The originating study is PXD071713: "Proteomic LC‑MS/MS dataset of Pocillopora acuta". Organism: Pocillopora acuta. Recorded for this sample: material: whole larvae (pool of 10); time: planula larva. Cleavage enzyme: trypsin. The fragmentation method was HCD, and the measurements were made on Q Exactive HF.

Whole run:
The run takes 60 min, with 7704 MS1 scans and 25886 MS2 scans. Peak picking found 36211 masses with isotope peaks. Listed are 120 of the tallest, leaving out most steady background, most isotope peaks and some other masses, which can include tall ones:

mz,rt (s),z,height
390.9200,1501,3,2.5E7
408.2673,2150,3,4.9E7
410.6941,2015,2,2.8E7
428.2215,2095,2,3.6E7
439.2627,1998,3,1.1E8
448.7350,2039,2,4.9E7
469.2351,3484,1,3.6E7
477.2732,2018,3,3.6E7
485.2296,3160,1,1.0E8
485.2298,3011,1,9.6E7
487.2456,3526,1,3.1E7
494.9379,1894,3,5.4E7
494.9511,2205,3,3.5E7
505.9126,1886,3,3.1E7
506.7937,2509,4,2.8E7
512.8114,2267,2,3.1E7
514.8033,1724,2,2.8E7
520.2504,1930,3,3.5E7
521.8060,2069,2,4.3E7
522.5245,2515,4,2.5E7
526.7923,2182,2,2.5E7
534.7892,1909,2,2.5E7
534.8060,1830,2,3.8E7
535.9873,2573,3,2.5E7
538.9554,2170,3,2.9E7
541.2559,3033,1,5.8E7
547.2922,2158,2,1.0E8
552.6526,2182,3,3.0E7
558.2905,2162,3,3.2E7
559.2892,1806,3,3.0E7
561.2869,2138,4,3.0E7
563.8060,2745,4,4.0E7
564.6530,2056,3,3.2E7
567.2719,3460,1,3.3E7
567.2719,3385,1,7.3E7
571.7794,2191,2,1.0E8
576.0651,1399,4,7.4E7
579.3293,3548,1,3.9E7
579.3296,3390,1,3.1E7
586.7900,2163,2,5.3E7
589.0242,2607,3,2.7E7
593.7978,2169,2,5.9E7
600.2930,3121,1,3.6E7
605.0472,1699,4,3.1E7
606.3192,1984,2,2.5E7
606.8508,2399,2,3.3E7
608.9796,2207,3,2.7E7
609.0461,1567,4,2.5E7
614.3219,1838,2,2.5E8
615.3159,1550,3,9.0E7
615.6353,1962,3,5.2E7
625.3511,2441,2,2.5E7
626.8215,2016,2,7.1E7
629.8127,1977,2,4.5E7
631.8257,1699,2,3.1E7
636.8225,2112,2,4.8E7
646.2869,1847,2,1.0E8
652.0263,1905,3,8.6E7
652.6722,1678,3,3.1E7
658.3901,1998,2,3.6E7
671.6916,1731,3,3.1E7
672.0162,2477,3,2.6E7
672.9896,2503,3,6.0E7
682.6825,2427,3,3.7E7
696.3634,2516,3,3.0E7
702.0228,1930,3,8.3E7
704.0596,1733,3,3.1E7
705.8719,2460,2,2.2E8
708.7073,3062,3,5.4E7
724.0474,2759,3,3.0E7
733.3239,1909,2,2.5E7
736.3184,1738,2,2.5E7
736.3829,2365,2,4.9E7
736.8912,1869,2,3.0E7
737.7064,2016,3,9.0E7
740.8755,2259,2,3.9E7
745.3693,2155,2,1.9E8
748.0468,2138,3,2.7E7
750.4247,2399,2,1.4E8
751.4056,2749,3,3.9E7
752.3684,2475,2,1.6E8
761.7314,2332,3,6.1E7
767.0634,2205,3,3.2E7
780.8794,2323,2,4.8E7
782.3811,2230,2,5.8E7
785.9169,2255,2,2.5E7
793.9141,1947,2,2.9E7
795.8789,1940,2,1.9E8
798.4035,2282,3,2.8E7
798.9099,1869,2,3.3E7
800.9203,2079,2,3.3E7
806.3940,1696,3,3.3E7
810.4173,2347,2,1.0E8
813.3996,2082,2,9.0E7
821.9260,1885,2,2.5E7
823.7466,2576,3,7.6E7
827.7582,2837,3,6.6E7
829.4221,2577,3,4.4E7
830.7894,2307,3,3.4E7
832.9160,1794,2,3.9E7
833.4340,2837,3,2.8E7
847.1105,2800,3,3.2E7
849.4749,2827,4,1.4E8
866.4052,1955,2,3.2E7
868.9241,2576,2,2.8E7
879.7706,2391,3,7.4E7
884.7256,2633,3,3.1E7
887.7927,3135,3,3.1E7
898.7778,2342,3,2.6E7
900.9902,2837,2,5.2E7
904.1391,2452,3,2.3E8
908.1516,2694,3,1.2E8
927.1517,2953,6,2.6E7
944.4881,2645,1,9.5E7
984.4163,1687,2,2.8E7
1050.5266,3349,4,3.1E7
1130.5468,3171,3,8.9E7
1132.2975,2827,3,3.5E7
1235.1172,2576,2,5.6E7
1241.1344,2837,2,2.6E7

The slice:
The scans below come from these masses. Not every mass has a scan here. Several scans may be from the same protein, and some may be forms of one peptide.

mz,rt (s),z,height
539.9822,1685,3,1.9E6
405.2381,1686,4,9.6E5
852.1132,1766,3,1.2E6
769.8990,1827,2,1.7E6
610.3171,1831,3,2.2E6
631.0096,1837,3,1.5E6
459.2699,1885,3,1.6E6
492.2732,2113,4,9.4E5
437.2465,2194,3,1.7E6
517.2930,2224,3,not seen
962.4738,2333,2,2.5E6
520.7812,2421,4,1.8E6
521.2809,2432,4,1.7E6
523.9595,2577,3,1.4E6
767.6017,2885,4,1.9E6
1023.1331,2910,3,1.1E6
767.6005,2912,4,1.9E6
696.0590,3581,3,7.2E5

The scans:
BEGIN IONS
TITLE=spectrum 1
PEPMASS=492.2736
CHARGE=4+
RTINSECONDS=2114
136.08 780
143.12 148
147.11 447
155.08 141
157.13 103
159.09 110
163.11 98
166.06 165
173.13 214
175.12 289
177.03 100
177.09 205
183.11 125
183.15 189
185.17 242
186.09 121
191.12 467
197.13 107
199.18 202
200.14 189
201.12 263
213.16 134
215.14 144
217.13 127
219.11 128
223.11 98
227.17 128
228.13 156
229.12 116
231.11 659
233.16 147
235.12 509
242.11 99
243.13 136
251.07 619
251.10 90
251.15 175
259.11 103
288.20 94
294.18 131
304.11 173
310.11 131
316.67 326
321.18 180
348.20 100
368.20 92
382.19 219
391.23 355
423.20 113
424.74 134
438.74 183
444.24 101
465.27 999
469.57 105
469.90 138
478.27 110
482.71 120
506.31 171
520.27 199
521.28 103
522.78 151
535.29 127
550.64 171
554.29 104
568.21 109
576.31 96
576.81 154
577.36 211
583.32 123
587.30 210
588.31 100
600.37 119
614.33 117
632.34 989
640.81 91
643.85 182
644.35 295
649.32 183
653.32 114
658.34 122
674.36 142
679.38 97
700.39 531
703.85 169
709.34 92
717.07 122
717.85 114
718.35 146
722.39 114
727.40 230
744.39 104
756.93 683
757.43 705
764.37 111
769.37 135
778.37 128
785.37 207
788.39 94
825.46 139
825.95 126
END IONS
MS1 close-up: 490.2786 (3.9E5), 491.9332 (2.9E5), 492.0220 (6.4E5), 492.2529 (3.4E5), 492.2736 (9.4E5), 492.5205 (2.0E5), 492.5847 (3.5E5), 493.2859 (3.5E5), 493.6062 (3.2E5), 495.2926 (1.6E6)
Interpretation: AFPHLLIEDVRGNLNTR at M+1 (very strong)
Protein: hydroxymethylbilane synthase (PMEA_00023092, A0AAU9XFK0, Pocillopora meandrina)
Matched peaks:
m/z 175.12: y1
m/z 674.36: y6
m/z 465.27: y8^2
m/z 522.78: y9^2
m/z 587.30: y10^2
m/z 643.85: y11^2
m/z 700.39: y12^2
m/z 756.93: y13^2
m/z 825.46: y14^2
m/z 550.64: y14^3
m/z 219.11: b2
m/z 191.12: a2
m/z 644.35: y11^2 M+1
m/z 757.43: y13^2 M+1

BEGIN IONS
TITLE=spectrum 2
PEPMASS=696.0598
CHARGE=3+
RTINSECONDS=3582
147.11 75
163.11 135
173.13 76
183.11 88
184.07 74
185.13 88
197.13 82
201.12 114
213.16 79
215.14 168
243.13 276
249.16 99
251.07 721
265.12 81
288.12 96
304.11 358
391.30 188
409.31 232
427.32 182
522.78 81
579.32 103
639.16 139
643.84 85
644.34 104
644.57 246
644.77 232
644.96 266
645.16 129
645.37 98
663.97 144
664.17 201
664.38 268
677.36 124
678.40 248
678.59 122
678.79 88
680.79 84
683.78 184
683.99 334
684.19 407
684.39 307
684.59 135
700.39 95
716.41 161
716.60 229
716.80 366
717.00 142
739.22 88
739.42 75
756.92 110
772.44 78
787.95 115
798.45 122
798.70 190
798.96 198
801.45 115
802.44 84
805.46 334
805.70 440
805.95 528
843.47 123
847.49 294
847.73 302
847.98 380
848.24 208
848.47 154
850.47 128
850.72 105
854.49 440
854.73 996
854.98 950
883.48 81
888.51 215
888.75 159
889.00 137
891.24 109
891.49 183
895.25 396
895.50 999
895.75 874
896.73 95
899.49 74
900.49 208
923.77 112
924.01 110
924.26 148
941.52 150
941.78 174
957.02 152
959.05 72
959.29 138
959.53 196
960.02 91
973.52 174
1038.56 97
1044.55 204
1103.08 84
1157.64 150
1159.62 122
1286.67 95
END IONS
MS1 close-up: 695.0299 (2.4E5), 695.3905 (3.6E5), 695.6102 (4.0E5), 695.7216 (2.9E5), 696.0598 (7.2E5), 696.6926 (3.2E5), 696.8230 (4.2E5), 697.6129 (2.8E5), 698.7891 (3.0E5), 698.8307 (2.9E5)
Interpretation: unidentified

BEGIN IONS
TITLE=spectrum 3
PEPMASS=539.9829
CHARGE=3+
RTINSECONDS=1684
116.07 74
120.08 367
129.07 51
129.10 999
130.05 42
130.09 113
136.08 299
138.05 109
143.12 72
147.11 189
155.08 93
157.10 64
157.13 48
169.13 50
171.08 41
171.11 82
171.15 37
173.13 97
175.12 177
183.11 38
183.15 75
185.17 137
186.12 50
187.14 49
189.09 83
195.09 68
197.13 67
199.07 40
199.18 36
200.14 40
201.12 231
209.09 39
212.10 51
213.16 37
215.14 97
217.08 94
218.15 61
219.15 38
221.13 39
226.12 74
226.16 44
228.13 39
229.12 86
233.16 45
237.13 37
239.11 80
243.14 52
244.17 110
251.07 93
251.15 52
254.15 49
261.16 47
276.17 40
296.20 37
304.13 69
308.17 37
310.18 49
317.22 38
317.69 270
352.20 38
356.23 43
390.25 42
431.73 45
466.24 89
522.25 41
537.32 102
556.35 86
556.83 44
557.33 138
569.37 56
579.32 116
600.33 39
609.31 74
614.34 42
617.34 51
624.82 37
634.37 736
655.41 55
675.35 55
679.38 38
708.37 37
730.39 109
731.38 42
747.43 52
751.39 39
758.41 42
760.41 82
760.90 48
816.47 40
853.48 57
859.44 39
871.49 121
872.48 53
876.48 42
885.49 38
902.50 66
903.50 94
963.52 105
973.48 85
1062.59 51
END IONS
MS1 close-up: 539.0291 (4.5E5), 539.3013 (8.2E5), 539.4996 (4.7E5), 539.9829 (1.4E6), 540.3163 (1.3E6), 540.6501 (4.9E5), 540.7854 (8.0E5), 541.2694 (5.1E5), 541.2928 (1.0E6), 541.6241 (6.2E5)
Interpretation: NKITVVSEIPFSKR (very strong)
Protein: Large ribosomal subunit protein eL22 (pdam_00024707, A0A3M6UBZ1, Pocillopora damicornis)
Matched peaks:
m/z 175.12: y1
m/z 390.25: y3
m/z 537.32: y4
m/z 634.37: y5
m/z 317.69: y5^2
m/z 876.48: y7
m/z 963.52: y8
m/z 1062.59: y9
m/z 243.14: b2
m/z 356.23: b3
m/z 556.35: b5
m/z 655.41: b6
m/z 871.49: b8
m/z 617.34: y5-17
m/z 679.38: y12-18^2
m/z 226.12: b2-17
m/z 853.48: b8-18
m/z 120.08: Imm-F

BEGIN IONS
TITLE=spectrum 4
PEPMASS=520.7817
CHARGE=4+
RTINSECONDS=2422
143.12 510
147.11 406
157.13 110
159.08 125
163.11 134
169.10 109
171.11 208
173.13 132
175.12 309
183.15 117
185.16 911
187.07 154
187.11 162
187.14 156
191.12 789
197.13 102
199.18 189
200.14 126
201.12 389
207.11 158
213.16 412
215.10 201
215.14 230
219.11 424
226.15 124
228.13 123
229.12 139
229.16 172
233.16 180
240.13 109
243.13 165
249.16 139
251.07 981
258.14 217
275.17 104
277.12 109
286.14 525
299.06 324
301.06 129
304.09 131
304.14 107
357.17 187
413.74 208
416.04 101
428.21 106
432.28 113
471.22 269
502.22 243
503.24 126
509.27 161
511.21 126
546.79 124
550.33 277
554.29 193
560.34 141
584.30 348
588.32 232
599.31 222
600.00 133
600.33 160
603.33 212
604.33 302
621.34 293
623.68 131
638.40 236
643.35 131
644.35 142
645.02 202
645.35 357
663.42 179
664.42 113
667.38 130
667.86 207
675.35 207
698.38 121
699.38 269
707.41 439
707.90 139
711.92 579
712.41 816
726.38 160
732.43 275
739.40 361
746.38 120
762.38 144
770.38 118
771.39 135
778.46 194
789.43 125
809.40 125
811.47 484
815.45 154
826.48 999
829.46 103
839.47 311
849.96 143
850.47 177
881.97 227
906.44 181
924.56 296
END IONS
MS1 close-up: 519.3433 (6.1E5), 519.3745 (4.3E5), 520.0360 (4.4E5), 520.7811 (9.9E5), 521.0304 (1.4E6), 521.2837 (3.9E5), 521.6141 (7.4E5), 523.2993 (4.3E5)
Interpretation: FAVDAVKLEDM(+15.99)IKSELQK (very strong)
Protein: Transaldolase (pdam_00006654, A0A3M6TKN8, Pocillopora damicornis)
Matched peaks:
m/z 147.11: y1
m/z 275.17: y2
m/z 604.33: y5
m/z 732.43: y6
m/z 554.29: y9^2
m/z 675.35: y11^2
m/z 739.40: y12^2
m/z 881.97: y15^2
m/z 588.32: y15^3
m/z 621.34: y16^3
m/z 645.02: y17^3
m/z 219.11: b2
m/z 258.14: y2-17
m/z 643.35: y11-64^2
m/z 707.41: y12-64^2
m/z 815.45: y14-18^2
m/z 849.96: y15-64^2
m/z 826.48: b8-18
m/z 413.74: b8-18^2
m/z 191.12: a2
m/z 286.14: internal-AVD
m/z 645.35: y17^3 M+1
m/z 850.47: y15-64^2 M+1

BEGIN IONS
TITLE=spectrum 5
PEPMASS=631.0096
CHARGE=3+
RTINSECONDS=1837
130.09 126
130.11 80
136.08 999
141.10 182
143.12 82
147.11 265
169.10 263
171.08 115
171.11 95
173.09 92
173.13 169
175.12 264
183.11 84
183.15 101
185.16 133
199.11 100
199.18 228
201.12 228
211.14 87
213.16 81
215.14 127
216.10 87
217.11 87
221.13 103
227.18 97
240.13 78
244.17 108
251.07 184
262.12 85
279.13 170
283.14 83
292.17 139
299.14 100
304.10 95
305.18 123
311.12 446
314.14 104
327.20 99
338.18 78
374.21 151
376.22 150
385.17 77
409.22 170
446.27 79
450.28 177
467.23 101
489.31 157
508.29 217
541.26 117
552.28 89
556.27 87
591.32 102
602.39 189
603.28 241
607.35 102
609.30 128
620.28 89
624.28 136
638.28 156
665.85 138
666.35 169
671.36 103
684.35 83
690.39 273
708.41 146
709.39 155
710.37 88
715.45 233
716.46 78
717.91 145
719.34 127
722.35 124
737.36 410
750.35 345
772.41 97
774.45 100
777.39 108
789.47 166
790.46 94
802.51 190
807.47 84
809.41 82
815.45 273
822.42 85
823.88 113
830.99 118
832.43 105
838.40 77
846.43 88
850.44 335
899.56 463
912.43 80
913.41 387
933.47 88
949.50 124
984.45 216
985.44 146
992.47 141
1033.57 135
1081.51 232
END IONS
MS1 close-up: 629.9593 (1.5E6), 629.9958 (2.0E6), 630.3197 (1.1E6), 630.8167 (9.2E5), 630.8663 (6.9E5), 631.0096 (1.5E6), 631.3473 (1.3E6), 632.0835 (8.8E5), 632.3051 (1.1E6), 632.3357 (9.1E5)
Interpretation: YKPTDATTNPSLLLAASK (very strong)
Protein: Transaldolase (pdam_00006654, A0A3M6TKN8, Pocillopora damicornis)
Matched peaks:
m/z 147.11: y1
m/z 305.18: y3
m/z 376.22: y4
m/z 489.31: y5
m/z 602.39: y6
m/z 802.51: y8
m/z 899.56: y9
m/z 450.28: y9^2
m/z 292.17: b2
m/z 777.39: b7
m/z 992.47: b9
m/z 130.09: y1-17
m/z 314.14: internal-PTD
m/z 327.20: internal-KPT
m/z 385.17: internal-PTDA
m/z 136.08: Imm-Y

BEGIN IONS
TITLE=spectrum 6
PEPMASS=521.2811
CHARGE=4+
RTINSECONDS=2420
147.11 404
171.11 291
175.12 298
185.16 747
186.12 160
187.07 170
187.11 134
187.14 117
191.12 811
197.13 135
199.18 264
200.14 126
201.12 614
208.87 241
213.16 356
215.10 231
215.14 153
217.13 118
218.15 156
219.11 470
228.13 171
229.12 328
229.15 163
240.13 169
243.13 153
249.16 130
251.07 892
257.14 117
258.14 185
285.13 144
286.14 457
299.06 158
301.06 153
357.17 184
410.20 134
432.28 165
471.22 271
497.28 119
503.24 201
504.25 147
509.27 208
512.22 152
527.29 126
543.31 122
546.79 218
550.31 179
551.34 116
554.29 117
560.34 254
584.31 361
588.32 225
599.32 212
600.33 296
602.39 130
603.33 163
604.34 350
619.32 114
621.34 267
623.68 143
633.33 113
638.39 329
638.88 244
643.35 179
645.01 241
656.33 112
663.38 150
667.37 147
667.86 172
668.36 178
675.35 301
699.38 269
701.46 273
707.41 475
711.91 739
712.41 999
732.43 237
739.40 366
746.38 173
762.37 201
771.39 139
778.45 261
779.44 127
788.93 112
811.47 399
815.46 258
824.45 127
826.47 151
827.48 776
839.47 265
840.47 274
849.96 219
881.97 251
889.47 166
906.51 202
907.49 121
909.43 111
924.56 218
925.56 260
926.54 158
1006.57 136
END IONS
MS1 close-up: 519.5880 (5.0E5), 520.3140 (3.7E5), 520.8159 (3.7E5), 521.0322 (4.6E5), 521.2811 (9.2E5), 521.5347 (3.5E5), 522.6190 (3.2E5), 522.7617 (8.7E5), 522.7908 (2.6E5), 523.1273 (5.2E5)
Interpretation: FAVDAVKLEDM(+15.99)IKSELQK at M+2 (very strong)
Protein: Transaldolase (pdam_00006654, A0A3M6TKN8, Pocillopora damicornis)
Matched peaks:
m/z 147.11: y1
m/z 604.34: y5
m/z 732.43: y6
m/z 554.29: y9^2
m/z 675.35: y11^2
m/z 739.40: y12^2
m/z 788.93: y13^2
m/z 824.45: y14^2
m/z 881.97: y15^2
m/z 588.32: y15^3
m/z 621.34: y16^3
m/z 645.01: y17^3
m/z 219.11: b2
m/z 504.25: b5
m/z 258.14: y2-17
m/z 643.35: y11-64^2
m/z 707.41: y12-64^2
m/z 815.46: y14-18^2
m/z 849.96: y15-64^2
m/z 826.47: b8-18
m/z 827.48: b8-17
m/z 191.12: a2
m/z 286.14: internal-AVD

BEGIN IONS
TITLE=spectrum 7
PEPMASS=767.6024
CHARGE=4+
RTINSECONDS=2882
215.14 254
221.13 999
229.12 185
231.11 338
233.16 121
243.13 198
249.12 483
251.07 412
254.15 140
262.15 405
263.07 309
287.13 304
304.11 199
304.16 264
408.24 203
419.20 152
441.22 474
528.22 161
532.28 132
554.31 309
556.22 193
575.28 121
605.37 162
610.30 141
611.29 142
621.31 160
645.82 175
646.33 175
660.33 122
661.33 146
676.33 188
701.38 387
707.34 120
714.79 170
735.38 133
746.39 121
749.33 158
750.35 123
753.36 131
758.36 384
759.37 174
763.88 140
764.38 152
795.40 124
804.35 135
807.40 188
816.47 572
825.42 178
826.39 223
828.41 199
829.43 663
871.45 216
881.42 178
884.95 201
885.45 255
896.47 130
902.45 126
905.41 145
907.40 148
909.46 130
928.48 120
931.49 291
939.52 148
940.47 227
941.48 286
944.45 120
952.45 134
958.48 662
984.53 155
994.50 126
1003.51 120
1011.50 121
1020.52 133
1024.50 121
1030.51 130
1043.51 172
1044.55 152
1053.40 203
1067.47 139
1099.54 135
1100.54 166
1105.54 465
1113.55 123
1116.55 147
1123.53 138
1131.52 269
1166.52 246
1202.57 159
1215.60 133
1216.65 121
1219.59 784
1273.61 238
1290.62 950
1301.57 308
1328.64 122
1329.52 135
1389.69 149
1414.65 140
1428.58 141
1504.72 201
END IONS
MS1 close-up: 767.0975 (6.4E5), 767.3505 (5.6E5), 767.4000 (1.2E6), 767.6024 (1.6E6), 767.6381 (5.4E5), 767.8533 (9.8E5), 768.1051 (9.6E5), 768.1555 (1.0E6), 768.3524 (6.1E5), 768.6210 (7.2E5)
Interpretation: FTVDCTHPVEDGIM[+15.9949]DVANFEQFLHER at M+2 (strong)
Protein: Large ribosomal subunit protein eL22 (pdam_00024707, A0A3M6UBZ1, Pocillopora damicornis)
Matched peaks:
m/z 304.16: y2
m/z 441.22: y3
m/z 554.31: y4
m/z 701.38: y5
m/z 829.43: y6
m/z 958.48: y7
m/z 1105.54: y8
m/z 1219.59: y9
m/z 610.30: y9^2
m/z 1290.62: y10
m/z 645.82: y10^2
m/z 1389.69: y11
m/z 1504.72: y12
m/z 826.39: y13^2
m/z 1131.52: y19^2
m/z 249.12: b2
m/z 287.13: y2-17
m/z 940.47: y7-18
m/z 1202.57: y9-17
m/z 1273.61: y10-17
m/z 1099.54: y19-64^2
m/z 231.11: b2-18
m/z 221.13: a2
m/z 646.33: y10^2 M+1

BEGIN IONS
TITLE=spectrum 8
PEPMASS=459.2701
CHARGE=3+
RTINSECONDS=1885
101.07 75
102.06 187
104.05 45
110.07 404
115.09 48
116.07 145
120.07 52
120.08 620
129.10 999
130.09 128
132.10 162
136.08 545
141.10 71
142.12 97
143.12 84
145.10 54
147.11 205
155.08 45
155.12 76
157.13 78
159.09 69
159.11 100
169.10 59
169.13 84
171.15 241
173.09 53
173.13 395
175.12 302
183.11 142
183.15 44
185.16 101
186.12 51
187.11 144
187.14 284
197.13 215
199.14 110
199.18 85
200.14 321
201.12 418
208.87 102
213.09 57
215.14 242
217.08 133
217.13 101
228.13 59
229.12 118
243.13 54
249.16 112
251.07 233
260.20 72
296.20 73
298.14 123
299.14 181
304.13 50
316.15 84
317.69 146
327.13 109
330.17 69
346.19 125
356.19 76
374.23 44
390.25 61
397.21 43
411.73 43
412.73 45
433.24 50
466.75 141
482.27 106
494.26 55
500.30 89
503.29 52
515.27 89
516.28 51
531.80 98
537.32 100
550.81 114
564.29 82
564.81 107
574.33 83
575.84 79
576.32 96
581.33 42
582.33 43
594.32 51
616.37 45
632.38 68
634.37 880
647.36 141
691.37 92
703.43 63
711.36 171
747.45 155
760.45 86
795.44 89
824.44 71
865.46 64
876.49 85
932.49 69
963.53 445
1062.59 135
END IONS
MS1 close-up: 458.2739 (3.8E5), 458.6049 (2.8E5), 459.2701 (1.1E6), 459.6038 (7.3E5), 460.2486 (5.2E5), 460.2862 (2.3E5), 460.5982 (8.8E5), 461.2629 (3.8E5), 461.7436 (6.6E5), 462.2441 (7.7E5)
Compared with scan 3, this peptide measures about 242.14 Da lighter. Shared peaks include scan 3's y1, y3, y4, y5, y5^2, y7, y8 and y9.
Interpretation: ITVVSEIPFSKR (very strong)
Protein: Large ribosomal subunit protein eL22 (pdam_00024707, A0A3M6UBZ1, Pocillopora damicornis)
Matched peaks:
m/z 175.12: y1
m/z 390.25: y3
m/z 537.32: y4
m/z 634.37: y5
m/z 317.69: y5^2
m/z 747.45: y6
m/z 374.23: y6^2
m/z 876.49: y7
m/z 963.53: y8
m/z 482.27: y8^2
m/z 1062.59: y9
m/z 531.80: y9^2
m/z 581.33: y10^2
m/z 215.14: b2
m/z 197.13: b2-18
m/z 296.20: b3-18
m/z 187.14: a2
m/z 298.14: internal-VSE-18
m/z 316.15: internal-VSE
m/z 330.17: internal-SEI
m/z 102.06: Imm-E
m/z 120.08: Imm-F

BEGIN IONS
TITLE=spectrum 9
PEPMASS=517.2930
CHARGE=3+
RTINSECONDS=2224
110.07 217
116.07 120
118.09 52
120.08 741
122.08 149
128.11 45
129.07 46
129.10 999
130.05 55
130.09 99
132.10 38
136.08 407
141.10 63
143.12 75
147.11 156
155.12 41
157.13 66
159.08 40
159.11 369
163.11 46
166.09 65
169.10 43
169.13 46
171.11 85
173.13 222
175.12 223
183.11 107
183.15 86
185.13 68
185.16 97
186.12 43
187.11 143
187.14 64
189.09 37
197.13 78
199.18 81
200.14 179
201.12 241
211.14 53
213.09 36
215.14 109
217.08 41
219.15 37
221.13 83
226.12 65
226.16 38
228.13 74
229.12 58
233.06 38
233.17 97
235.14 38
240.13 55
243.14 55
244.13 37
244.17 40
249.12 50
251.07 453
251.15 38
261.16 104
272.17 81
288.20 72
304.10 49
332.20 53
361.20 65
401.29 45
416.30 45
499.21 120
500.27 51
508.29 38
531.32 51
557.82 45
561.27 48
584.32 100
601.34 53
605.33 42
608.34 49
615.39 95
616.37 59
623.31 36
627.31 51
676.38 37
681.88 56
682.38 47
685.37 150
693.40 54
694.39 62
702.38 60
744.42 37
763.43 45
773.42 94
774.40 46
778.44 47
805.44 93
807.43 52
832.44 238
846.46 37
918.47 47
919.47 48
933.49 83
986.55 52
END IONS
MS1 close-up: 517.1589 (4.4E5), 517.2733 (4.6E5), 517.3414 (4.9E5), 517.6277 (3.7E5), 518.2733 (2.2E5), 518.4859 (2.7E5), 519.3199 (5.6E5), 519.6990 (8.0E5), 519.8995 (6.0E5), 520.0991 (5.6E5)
Interpretation: SVFTKELEVALANK at M+1 (strong)
Protein: hydroxymethylbilane synthase (PMEA_00023092, A0AAU9XFK0, Pocillopora meandrina)
Matched peaks:
m/z 147.11: y1
m/z 261.16: y2
m/z 332.20: y3
m/z 615.39: y6
m/z 744.42: y7
m/z 986.55: y9
m/z 557.82: y10^2
m/z 608.34: y11^2
m/z 681.88: y12^2
m/z 187.11: b2
m/z 805.44: b7
m/z 129.10: y1-18
m/z 130.09: y1-17
m/z 244.13: y2-17
m/z 169.10: b2-18
m/z 159.11: a2
m/z 500.27: internal-KELE
m/z 120.08: Imm-F

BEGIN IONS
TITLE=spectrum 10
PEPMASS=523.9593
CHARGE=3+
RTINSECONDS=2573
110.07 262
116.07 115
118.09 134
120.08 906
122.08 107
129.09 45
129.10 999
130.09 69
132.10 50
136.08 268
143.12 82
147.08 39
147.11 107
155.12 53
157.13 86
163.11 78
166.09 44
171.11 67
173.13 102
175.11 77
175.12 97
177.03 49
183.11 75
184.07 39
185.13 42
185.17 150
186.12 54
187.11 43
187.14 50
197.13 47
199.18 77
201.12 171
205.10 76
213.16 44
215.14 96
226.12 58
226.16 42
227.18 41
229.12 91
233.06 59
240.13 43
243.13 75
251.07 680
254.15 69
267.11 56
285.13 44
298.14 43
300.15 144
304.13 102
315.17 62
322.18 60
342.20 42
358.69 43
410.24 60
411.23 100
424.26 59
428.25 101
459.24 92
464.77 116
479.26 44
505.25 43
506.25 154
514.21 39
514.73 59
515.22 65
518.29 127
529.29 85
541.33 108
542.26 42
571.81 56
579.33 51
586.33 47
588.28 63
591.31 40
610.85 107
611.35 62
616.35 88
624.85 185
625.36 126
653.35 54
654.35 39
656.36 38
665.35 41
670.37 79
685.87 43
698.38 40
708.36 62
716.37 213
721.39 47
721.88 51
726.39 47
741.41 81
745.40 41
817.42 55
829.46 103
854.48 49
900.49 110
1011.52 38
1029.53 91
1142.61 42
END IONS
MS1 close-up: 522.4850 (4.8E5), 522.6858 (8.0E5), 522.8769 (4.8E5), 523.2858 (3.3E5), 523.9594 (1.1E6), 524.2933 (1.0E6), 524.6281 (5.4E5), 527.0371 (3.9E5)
Interpretation: KADLIEAIKEHFGV (very strong)
Protein: DNA helicase (pdam_00012066, A0A3M6V1B0, Pocillopora damicornis)
Matched peaks:
m/z 118.09: y1
m/z 175.11: y2
m/z 322.18: y3
m/z 459.24: y4
m/z 588.28: y5
m/z 716.37: y6
m/z 358.69: y6^2
m/z 829.46: y7
m/z 900.49: y8
m/z 1029.53: y9
m/z 1142.61: y10
m/z 571.81: y10^2
m/z 685.87: y12^2
m/z 721.39: y13^2
m/z 315.17: b3
m/z 428.25: b4
m/z 541.33: b5
m/z 670.37: b6
m/z 741.41: b7
m/z 624.85: b11^2
m/z 698.38: b12^2
m/z 1011.52: y9-18
m/z 183.11: b2-17
m/z 298.14: b3-17
m/z 410.24: b4-18
m/z 411.23: b4-17
m/z 653.35: b6-17
m/z 616.35: b11-17^2
m/z 518.29: prec-17^3
m/z 300.15: internal-ADL
m/z 342.20: internal-DLI
m/z 110.07: Imm-H
m/z 120.08: Imm-F

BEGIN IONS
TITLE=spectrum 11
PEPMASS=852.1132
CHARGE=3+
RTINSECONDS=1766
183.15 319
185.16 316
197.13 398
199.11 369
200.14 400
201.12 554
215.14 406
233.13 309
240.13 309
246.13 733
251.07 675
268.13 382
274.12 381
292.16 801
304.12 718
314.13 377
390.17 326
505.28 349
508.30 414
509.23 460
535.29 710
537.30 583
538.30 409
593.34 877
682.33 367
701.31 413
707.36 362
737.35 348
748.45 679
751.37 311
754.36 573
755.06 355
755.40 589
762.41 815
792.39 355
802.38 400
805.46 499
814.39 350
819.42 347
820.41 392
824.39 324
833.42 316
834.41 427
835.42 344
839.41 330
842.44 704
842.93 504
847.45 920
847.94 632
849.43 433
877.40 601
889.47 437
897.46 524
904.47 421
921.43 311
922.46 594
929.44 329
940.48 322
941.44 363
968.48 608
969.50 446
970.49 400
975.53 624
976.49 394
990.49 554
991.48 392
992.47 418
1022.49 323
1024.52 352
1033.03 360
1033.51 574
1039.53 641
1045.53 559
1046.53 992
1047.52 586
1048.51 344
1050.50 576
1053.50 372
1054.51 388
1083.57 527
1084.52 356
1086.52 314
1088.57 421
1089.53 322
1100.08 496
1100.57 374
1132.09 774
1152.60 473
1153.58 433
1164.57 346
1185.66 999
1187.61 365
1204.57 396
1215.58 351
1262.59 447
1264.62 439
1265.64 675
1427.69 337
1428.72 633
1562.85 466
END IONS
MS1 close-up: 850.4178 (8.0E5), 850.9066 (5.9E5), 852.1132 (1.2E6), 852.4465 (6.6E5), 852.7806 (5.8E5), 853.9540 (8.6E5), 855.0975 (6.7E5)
Compared with scan 5, the neutral mass is about 663.31 Da heavier. The peaks in common include scan 5's b2 and b9. Shifted by that mass: scan 5's y3 to 968.48 (y8 here), y4 to 1039.53 (y9 here), y5 to 1152.60 (y10 here), y9 to 1562.85 (y14 here).
Interpretation: YKPTDATTNPSLLLAASKM(+15.99)PQYK (very strong)
Protein: Transaldolase (pdam_00006654, A0A3M6TKN8, Pocillopora damicornis)
Matched peaks:
m/z 535.29: y4
m/z 682.33: y5
m/z 897.46: y7
m/z 968.48: y8
m/z 1039.53: y9
m/z 1152.60: y10
m/z 1562.85: y14
m/z 889.47: y16^2
m/z 975.53: y18^2
m/z 1033.03: y19^2
m/z 1083.57: y20^2
m/z 1132.09: y21^2
m/z 755.06: y21^3
m/z 292.16: b2
m/z 992.47: b9
m/z 1089.53: b10
m/z 1022.49: y9-17
m/z 1024.52: y19-17^2
m/z 1187.61: y22-17^2
m/z 755.40: y21^3 M+1

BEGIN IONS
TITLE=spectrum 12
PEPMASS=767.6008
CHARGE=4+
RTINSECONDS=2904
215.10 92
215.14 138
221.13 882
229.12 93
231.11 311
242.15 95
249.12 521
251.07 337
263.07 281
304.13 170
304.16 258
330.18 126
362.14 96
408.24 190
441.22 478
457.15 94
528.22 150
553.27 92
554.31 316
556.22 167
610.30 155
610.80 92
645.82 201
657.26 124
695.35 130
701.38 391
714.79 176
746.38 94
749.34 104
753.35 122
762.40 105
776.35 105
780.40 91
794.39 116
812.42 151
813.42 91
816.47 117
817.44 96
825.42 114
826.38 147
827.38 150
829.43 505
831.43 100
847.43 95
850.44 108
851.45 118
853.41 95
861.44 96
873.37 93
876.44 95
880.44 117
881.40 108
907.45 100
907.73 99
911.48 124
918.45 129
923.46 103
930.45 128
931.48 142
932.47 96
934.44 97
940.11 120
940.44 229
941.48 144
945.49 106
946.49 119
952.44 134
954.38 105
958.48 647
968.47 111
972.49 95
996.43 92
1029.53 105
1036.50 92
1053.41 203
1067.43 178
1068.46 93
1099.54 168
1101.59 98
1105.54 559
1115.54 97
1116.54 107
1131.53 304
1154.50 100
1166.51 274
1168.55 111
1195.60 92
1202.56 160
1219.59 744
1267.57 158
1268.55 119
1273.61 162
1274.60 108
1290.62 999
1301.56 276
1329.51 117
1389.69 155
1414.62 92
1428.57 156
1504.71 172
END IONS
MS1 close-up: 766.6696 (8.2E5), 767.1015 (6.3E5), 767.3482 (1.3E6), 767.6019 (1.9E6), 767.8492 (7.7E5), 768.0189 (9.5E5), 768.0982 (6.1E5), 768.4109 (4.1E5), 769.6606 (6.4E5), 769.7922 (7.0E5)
Interpretation: FTVDCTHPVEDGIM[+15.9949]DVANFEQFLHER at M+2 (strong)
Protein: Large ribosomal subunit protein eL22 (pdam_00024707, A0A3M6UBZ1, Pocillopora damicornis)
Matched peaks:
m/z 304.16: y2
m/z 441.22: y3
m/z 554.31: y4
m/z 701.38: y5
m/z 829.43: y6
m/z 958.48: y7
m/z 1105.54: y8
m/z 553.27: y8^2
m/z 1219.59: y9
m/z 610.30: y9^2
m/z 1290.62: y10
m/z 645.82: y10^2
m/z 1389.69: y11
m/z 695.35: y11^2
m/z 1504.71: y12
m/z 826.38: y13^2
m/z 1131.53: y19^2
m/z 249.12: b2
m/z 1301.56: b12
m/z 1414.62: b13
m/z 1202.56: y9-17
m/z 1273.61: y10-17
m/z 231.11: b2-18
m/z 330.18: b3-18
m/z 221.13: a2
m/z 215.10: internal-VD
m/z 229.12: internal-VE
m/z 263.07: internal-M[+15.9949]D
m/z 362.14: internal-M[+15.9949]DV
m/z 457.15: internal-DCTH

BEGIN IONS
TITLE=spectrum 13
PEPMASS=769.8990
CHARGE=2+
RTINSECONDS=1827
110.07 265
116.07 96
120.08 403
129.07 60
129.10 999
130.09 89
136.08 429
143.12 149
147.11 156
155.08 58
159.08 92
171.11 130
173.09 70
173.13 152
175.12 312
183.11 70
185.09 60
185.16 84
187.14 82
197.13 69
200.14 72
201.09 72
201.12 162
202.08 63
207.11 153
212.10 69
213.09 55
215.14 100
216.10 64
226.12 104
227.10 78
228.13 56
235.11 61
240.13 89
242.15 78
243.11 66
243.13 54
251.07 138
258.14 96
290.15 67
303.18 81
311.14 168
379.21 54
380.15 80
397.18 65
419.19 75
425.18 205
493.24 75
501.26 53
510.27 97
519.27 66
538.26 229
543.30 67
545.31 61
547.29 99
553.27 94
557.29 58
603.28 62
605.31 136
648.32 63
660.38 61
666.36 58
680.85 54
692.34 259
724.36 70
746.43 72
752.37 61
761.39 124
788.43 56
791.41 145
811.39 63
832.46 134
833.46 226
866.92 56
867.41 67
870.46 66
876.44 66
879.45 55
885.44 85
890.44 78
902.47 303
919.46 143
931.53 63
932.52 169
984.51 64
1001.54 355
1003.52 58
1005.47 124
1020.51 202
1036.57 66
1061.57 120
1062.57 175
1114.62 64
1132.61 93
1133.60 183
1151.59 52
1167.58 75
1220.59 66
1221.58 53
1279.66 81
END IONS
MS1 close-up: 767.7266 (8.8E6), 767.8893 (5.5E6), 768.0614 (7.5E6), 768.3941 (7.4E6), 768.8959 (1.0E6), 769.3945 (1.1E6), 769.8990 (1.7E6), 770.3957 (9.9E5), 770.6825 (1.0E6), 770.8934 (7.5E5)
Interpretation: (-17.03)-QAQNIVNQIKEDR (very strong)
Protein: UBX domain-containing protein 4 (PMEA_00012639, A0AAU9WW67, Pocillopora meandrina)
Matched peaks:
m/z 175.12: y1
m/z 290.15: y2
m/z 419.19: y3
m/z 547.29: y4
m/z 788.43: y6
m/z 902.47: y7
m/z 1001.54: y8
m/z 1114.62: y9
m/z 311.14: b3
m/z 425.18: b4
m/z 538.26: b5
m/z 885.44: y7-17
m/z 984.51: y8-17
m/z 155.08: a2
m/z 510.27: a5
m/z 761.39: prec-17^2

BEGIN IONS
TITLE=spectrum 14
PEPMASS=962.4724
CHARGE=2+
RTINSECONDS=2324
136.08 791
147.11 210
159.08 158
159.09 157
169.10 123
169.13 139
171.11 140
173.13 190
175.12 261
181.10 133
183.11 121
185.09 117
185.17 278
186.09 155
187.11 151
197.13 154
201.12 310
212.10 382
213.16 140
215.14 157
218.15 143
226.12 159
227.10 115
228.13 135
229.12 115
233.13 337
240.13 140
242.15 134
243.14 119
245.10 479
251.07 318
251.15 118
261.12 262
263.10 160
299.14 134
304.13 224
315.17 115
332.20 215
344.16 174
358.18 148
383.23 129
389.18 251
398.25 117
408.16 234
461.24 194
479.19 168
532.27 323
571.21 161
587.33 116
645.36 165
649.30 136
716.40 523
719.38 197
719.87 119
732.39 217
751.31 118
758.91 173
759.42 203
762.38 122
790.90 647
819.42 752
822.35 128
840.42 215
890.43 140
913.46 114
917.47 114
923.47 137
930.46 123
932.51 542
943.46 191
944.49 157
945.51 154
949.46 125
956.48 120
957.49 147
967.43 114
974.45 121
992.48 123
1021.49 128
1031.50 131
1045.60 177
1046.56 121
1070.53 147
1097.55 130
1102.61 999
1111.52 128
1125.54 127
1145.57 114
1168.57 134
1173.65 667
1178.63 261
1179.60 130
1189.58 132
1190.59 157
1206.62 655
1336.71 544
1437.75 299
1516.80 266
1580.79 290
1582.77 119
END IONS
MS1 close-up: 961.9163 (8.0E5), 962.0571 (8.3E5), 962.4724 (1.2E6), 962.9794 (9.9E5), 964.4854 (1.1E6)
Interpretation: GTANPM(+15.99)YAGLISSLAENAK (strong)
Protein: Late endosomal/lysosomal adaptor and MAPK and MTOR activator 5 (PMEA_00004604, A0AAU9WHI3, Pocillopora meandrina)
Matched peaks:
m/z 147.11: y1
m/z 218.15: y2
m/z 332.20: y3
m/z 461.24: y4
m/z 532.27: y5
m/z 645.36: y6
m/z 732.39: y7
m/z 819.42: y8
m/z 932.51: y9
m/z 1045.60: y10
m/z 1102.61: y11
m/z 1173.65: y12
m/z 587.33: y12^2
m/z 1336.71: y13
m/z 1580.79: y15
m/z 790.90: y15^2
m/z 159.08: b2
m/z 344.16: b4
m/z 751.31: b7
m/z 822.35: b8
m/z 201.12: y2-17
m/z 315.17: y3-17
m/z 1516.80: y15-64
m/z 758.91: y15-64^2
m/z 212.10: b3-18
m/z 571.21: b6-17
m/z 974.45: b10-18
m/z 242.15: internal-AGL
m/z 408.16: internal-PM(+15.99)Y
m/z 136.08: Imm-Y

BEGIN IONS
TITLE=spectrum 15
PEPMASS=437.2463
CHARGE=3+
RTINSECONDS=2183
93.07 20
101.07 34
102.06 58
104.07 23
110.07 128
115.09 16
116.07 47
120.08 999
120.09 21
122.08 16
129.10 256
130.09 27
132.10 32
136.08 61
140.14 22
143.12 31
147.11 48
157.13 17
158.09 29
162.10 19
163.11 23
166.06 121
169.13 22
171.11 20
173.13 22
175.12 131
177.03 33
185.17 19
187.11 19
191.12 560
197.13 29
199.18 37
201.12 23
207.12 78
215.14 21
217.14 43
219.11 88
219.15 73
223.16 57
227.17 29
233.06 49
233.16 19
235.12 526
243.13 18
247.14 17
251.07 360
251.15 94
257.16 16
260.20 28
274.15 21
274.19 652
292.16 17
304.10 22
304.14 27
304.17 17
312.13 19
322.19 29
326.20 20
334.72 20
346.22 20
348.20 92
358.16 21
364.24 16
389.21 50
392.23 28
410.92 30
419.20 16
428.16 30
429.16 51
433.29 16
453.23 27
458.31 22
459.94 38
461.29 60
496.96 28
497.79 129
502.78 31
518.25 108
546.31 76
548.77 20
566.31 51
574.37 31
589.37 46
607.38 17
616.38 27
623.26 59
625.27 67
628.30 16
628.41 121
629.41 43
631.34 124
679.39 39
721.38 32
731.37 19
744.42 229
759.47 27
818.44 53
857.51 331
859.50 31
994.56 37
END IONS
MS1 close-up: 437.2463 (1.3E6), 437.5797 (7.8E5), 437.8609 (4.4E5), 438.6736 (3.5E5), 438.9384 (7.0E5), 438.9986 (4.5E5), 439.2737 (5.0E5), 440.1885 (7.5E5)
Interpretation: AFPHLLIEDVR (very strong)
Protein: hydroxymethylbilane synthase (PMEA_00023092, A0AAU9XFK0, Pocillopora meandrina)
Matched peaks:
m/z 175.12: y1
m/z 274.19: y2
m/z 389.21: y3
m/z 518.25: y4
m/z 631.34: y5
m/z 744.42: y6
m/z 857.51: y7
m/z 994.56: y8
m/z 497.79: y8^2
m/z 546.31: y9^2
m/z 219.11: b2
m/z 453.23: b4
m/z 566.31: b5
m/z 679.39: b6
m/z 158.09: y1-17
m/z 257.16: y2-17
m/z 191.12: a2
m/z 199.18: internal-LL-28
m/z 207.12: internal-PH-28
m/z 215.14: internal-IE-28
m/z 223.16: internal-HL-28
m/z 227.17: internal-LL
m/z 235.12: internal-PH
m/z 243.13: internal-IE
m/z 251.15: internal-HL
m/z 348.20: internal-PHL
m/z 358.16: internal-IED
m/z 364.24: internal-HLL
m/z 461.29: internal-PHLL
m/z 574.37: internal-PHLLI
m/z 102.06: Imm-E
m/z 110.07: Imm-H
m/z 120.08: Imm-F

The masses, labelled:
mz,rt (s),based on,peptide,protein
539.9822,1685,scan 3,NKITVVSEIPFSKR,Large ribosomal subunit protein eL22 (A0A3M6UBZ1)
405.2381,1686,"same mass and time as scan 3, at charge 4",NKITVVSEIPFSKR,Large ribosomal subunit protein eL22 (A0A3M6UBZ1)
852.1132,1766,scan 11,YKPTDATTNPSLLLAASKM(+15.99)PQYK,Transaldolase (A0A3M6TKN8)
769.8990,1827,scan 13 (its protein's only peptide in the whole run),(-17.03)-QAQNIVNQIKEDR,UBX domain-containing protein 4 (A0AAU9WW67) (rests on one peptide)
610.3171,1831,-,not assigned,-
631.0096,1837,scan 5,YKPTDATTNPSLLLAASK,Transaldolase (A0A3M6TKN8)
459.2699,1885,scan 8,ITVVSEIPFSKR,Large ribosomal subunit protein eL22 (A0A3M6UBZ1)
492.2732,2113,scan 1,AFPHLLIEDVRGNLNTR at M+1,hydroxymethylbilane synthase (A0AAU9XFK0)
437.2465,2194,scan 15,AFPHLLIEDVR,hydroxymethylbilane synthase (A0AAU9XFK0)
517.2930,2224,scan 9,SVFTKELEVALANK at M+1,hydroxymethylbilane synthase (A0AAU9XFK0)
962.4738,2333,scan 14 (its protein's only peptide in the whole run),GTANPM(+15.99)YAGLISSLAENAK,Late endosomal/lysosomal adaptor and MAPK and MTOR activator 5 (A0AAU9WHI3) (rests on one peptide)
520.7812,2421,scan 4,FAVDAVKLEDM(+15.99)IKSELQK,Transaldolase (A0A3M6TKN8)
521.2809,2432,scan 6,FAVDAVKLEDM(+15.99)IKSELQK at M+2,Transaldolase (A0A3M6TKN8)
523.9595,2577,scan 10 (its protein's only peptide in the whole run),KADLIEAIKEHFGV,DNA helicase (A0A3M6V1B0) (rests on one peptide)
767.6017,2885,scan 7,FTVDCTHPVEDGIM[+15.9949]DVANFEQFLHER at M+2,Large ribosomal subunit protein eL22 (A0A3M6UBZ1)
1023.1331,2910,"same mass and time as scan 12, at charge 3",FTVDCTHPVEDGIM[+15.9949]DVANFEQFLHER at M+2,Large ribosomal subunit protein eL22 (A0A3M6UBZ1)
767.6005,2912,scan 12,FTVDCTHPVEDGIM[+15.9949]DVANFEQFLHER at M+2,Large ribosomal subunit protein eL22 (A0A3M6UBZ1)
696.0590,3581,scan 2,not assigned,-

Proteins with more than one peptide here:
- Scans 1, 9 and 15: 3 peptides of hydroxymethylbilane synthase (PMEA_00023092, A0AAU9XFK0, Pocillopora meandrina). These scans cover residues 62-75 and 144-160 of its 351 residues.
- Scans 3, 7, 8 and 12: 3 peptides of Large ribosomal subunit protein eL22 (pdam_00024707, A0A3M6UBZ1, Pocillopora damicornis). These scans cover residues 16-41 and 62-75 of its 124 residues.
- Scans 4, 5, 6 and 11: 3 peptides of Transaldolase (pdam_00006654, A0A3M6TKN8, Pocillopora damicornis). These scans cover residues 27-49 and 304-321 of its 321 residues.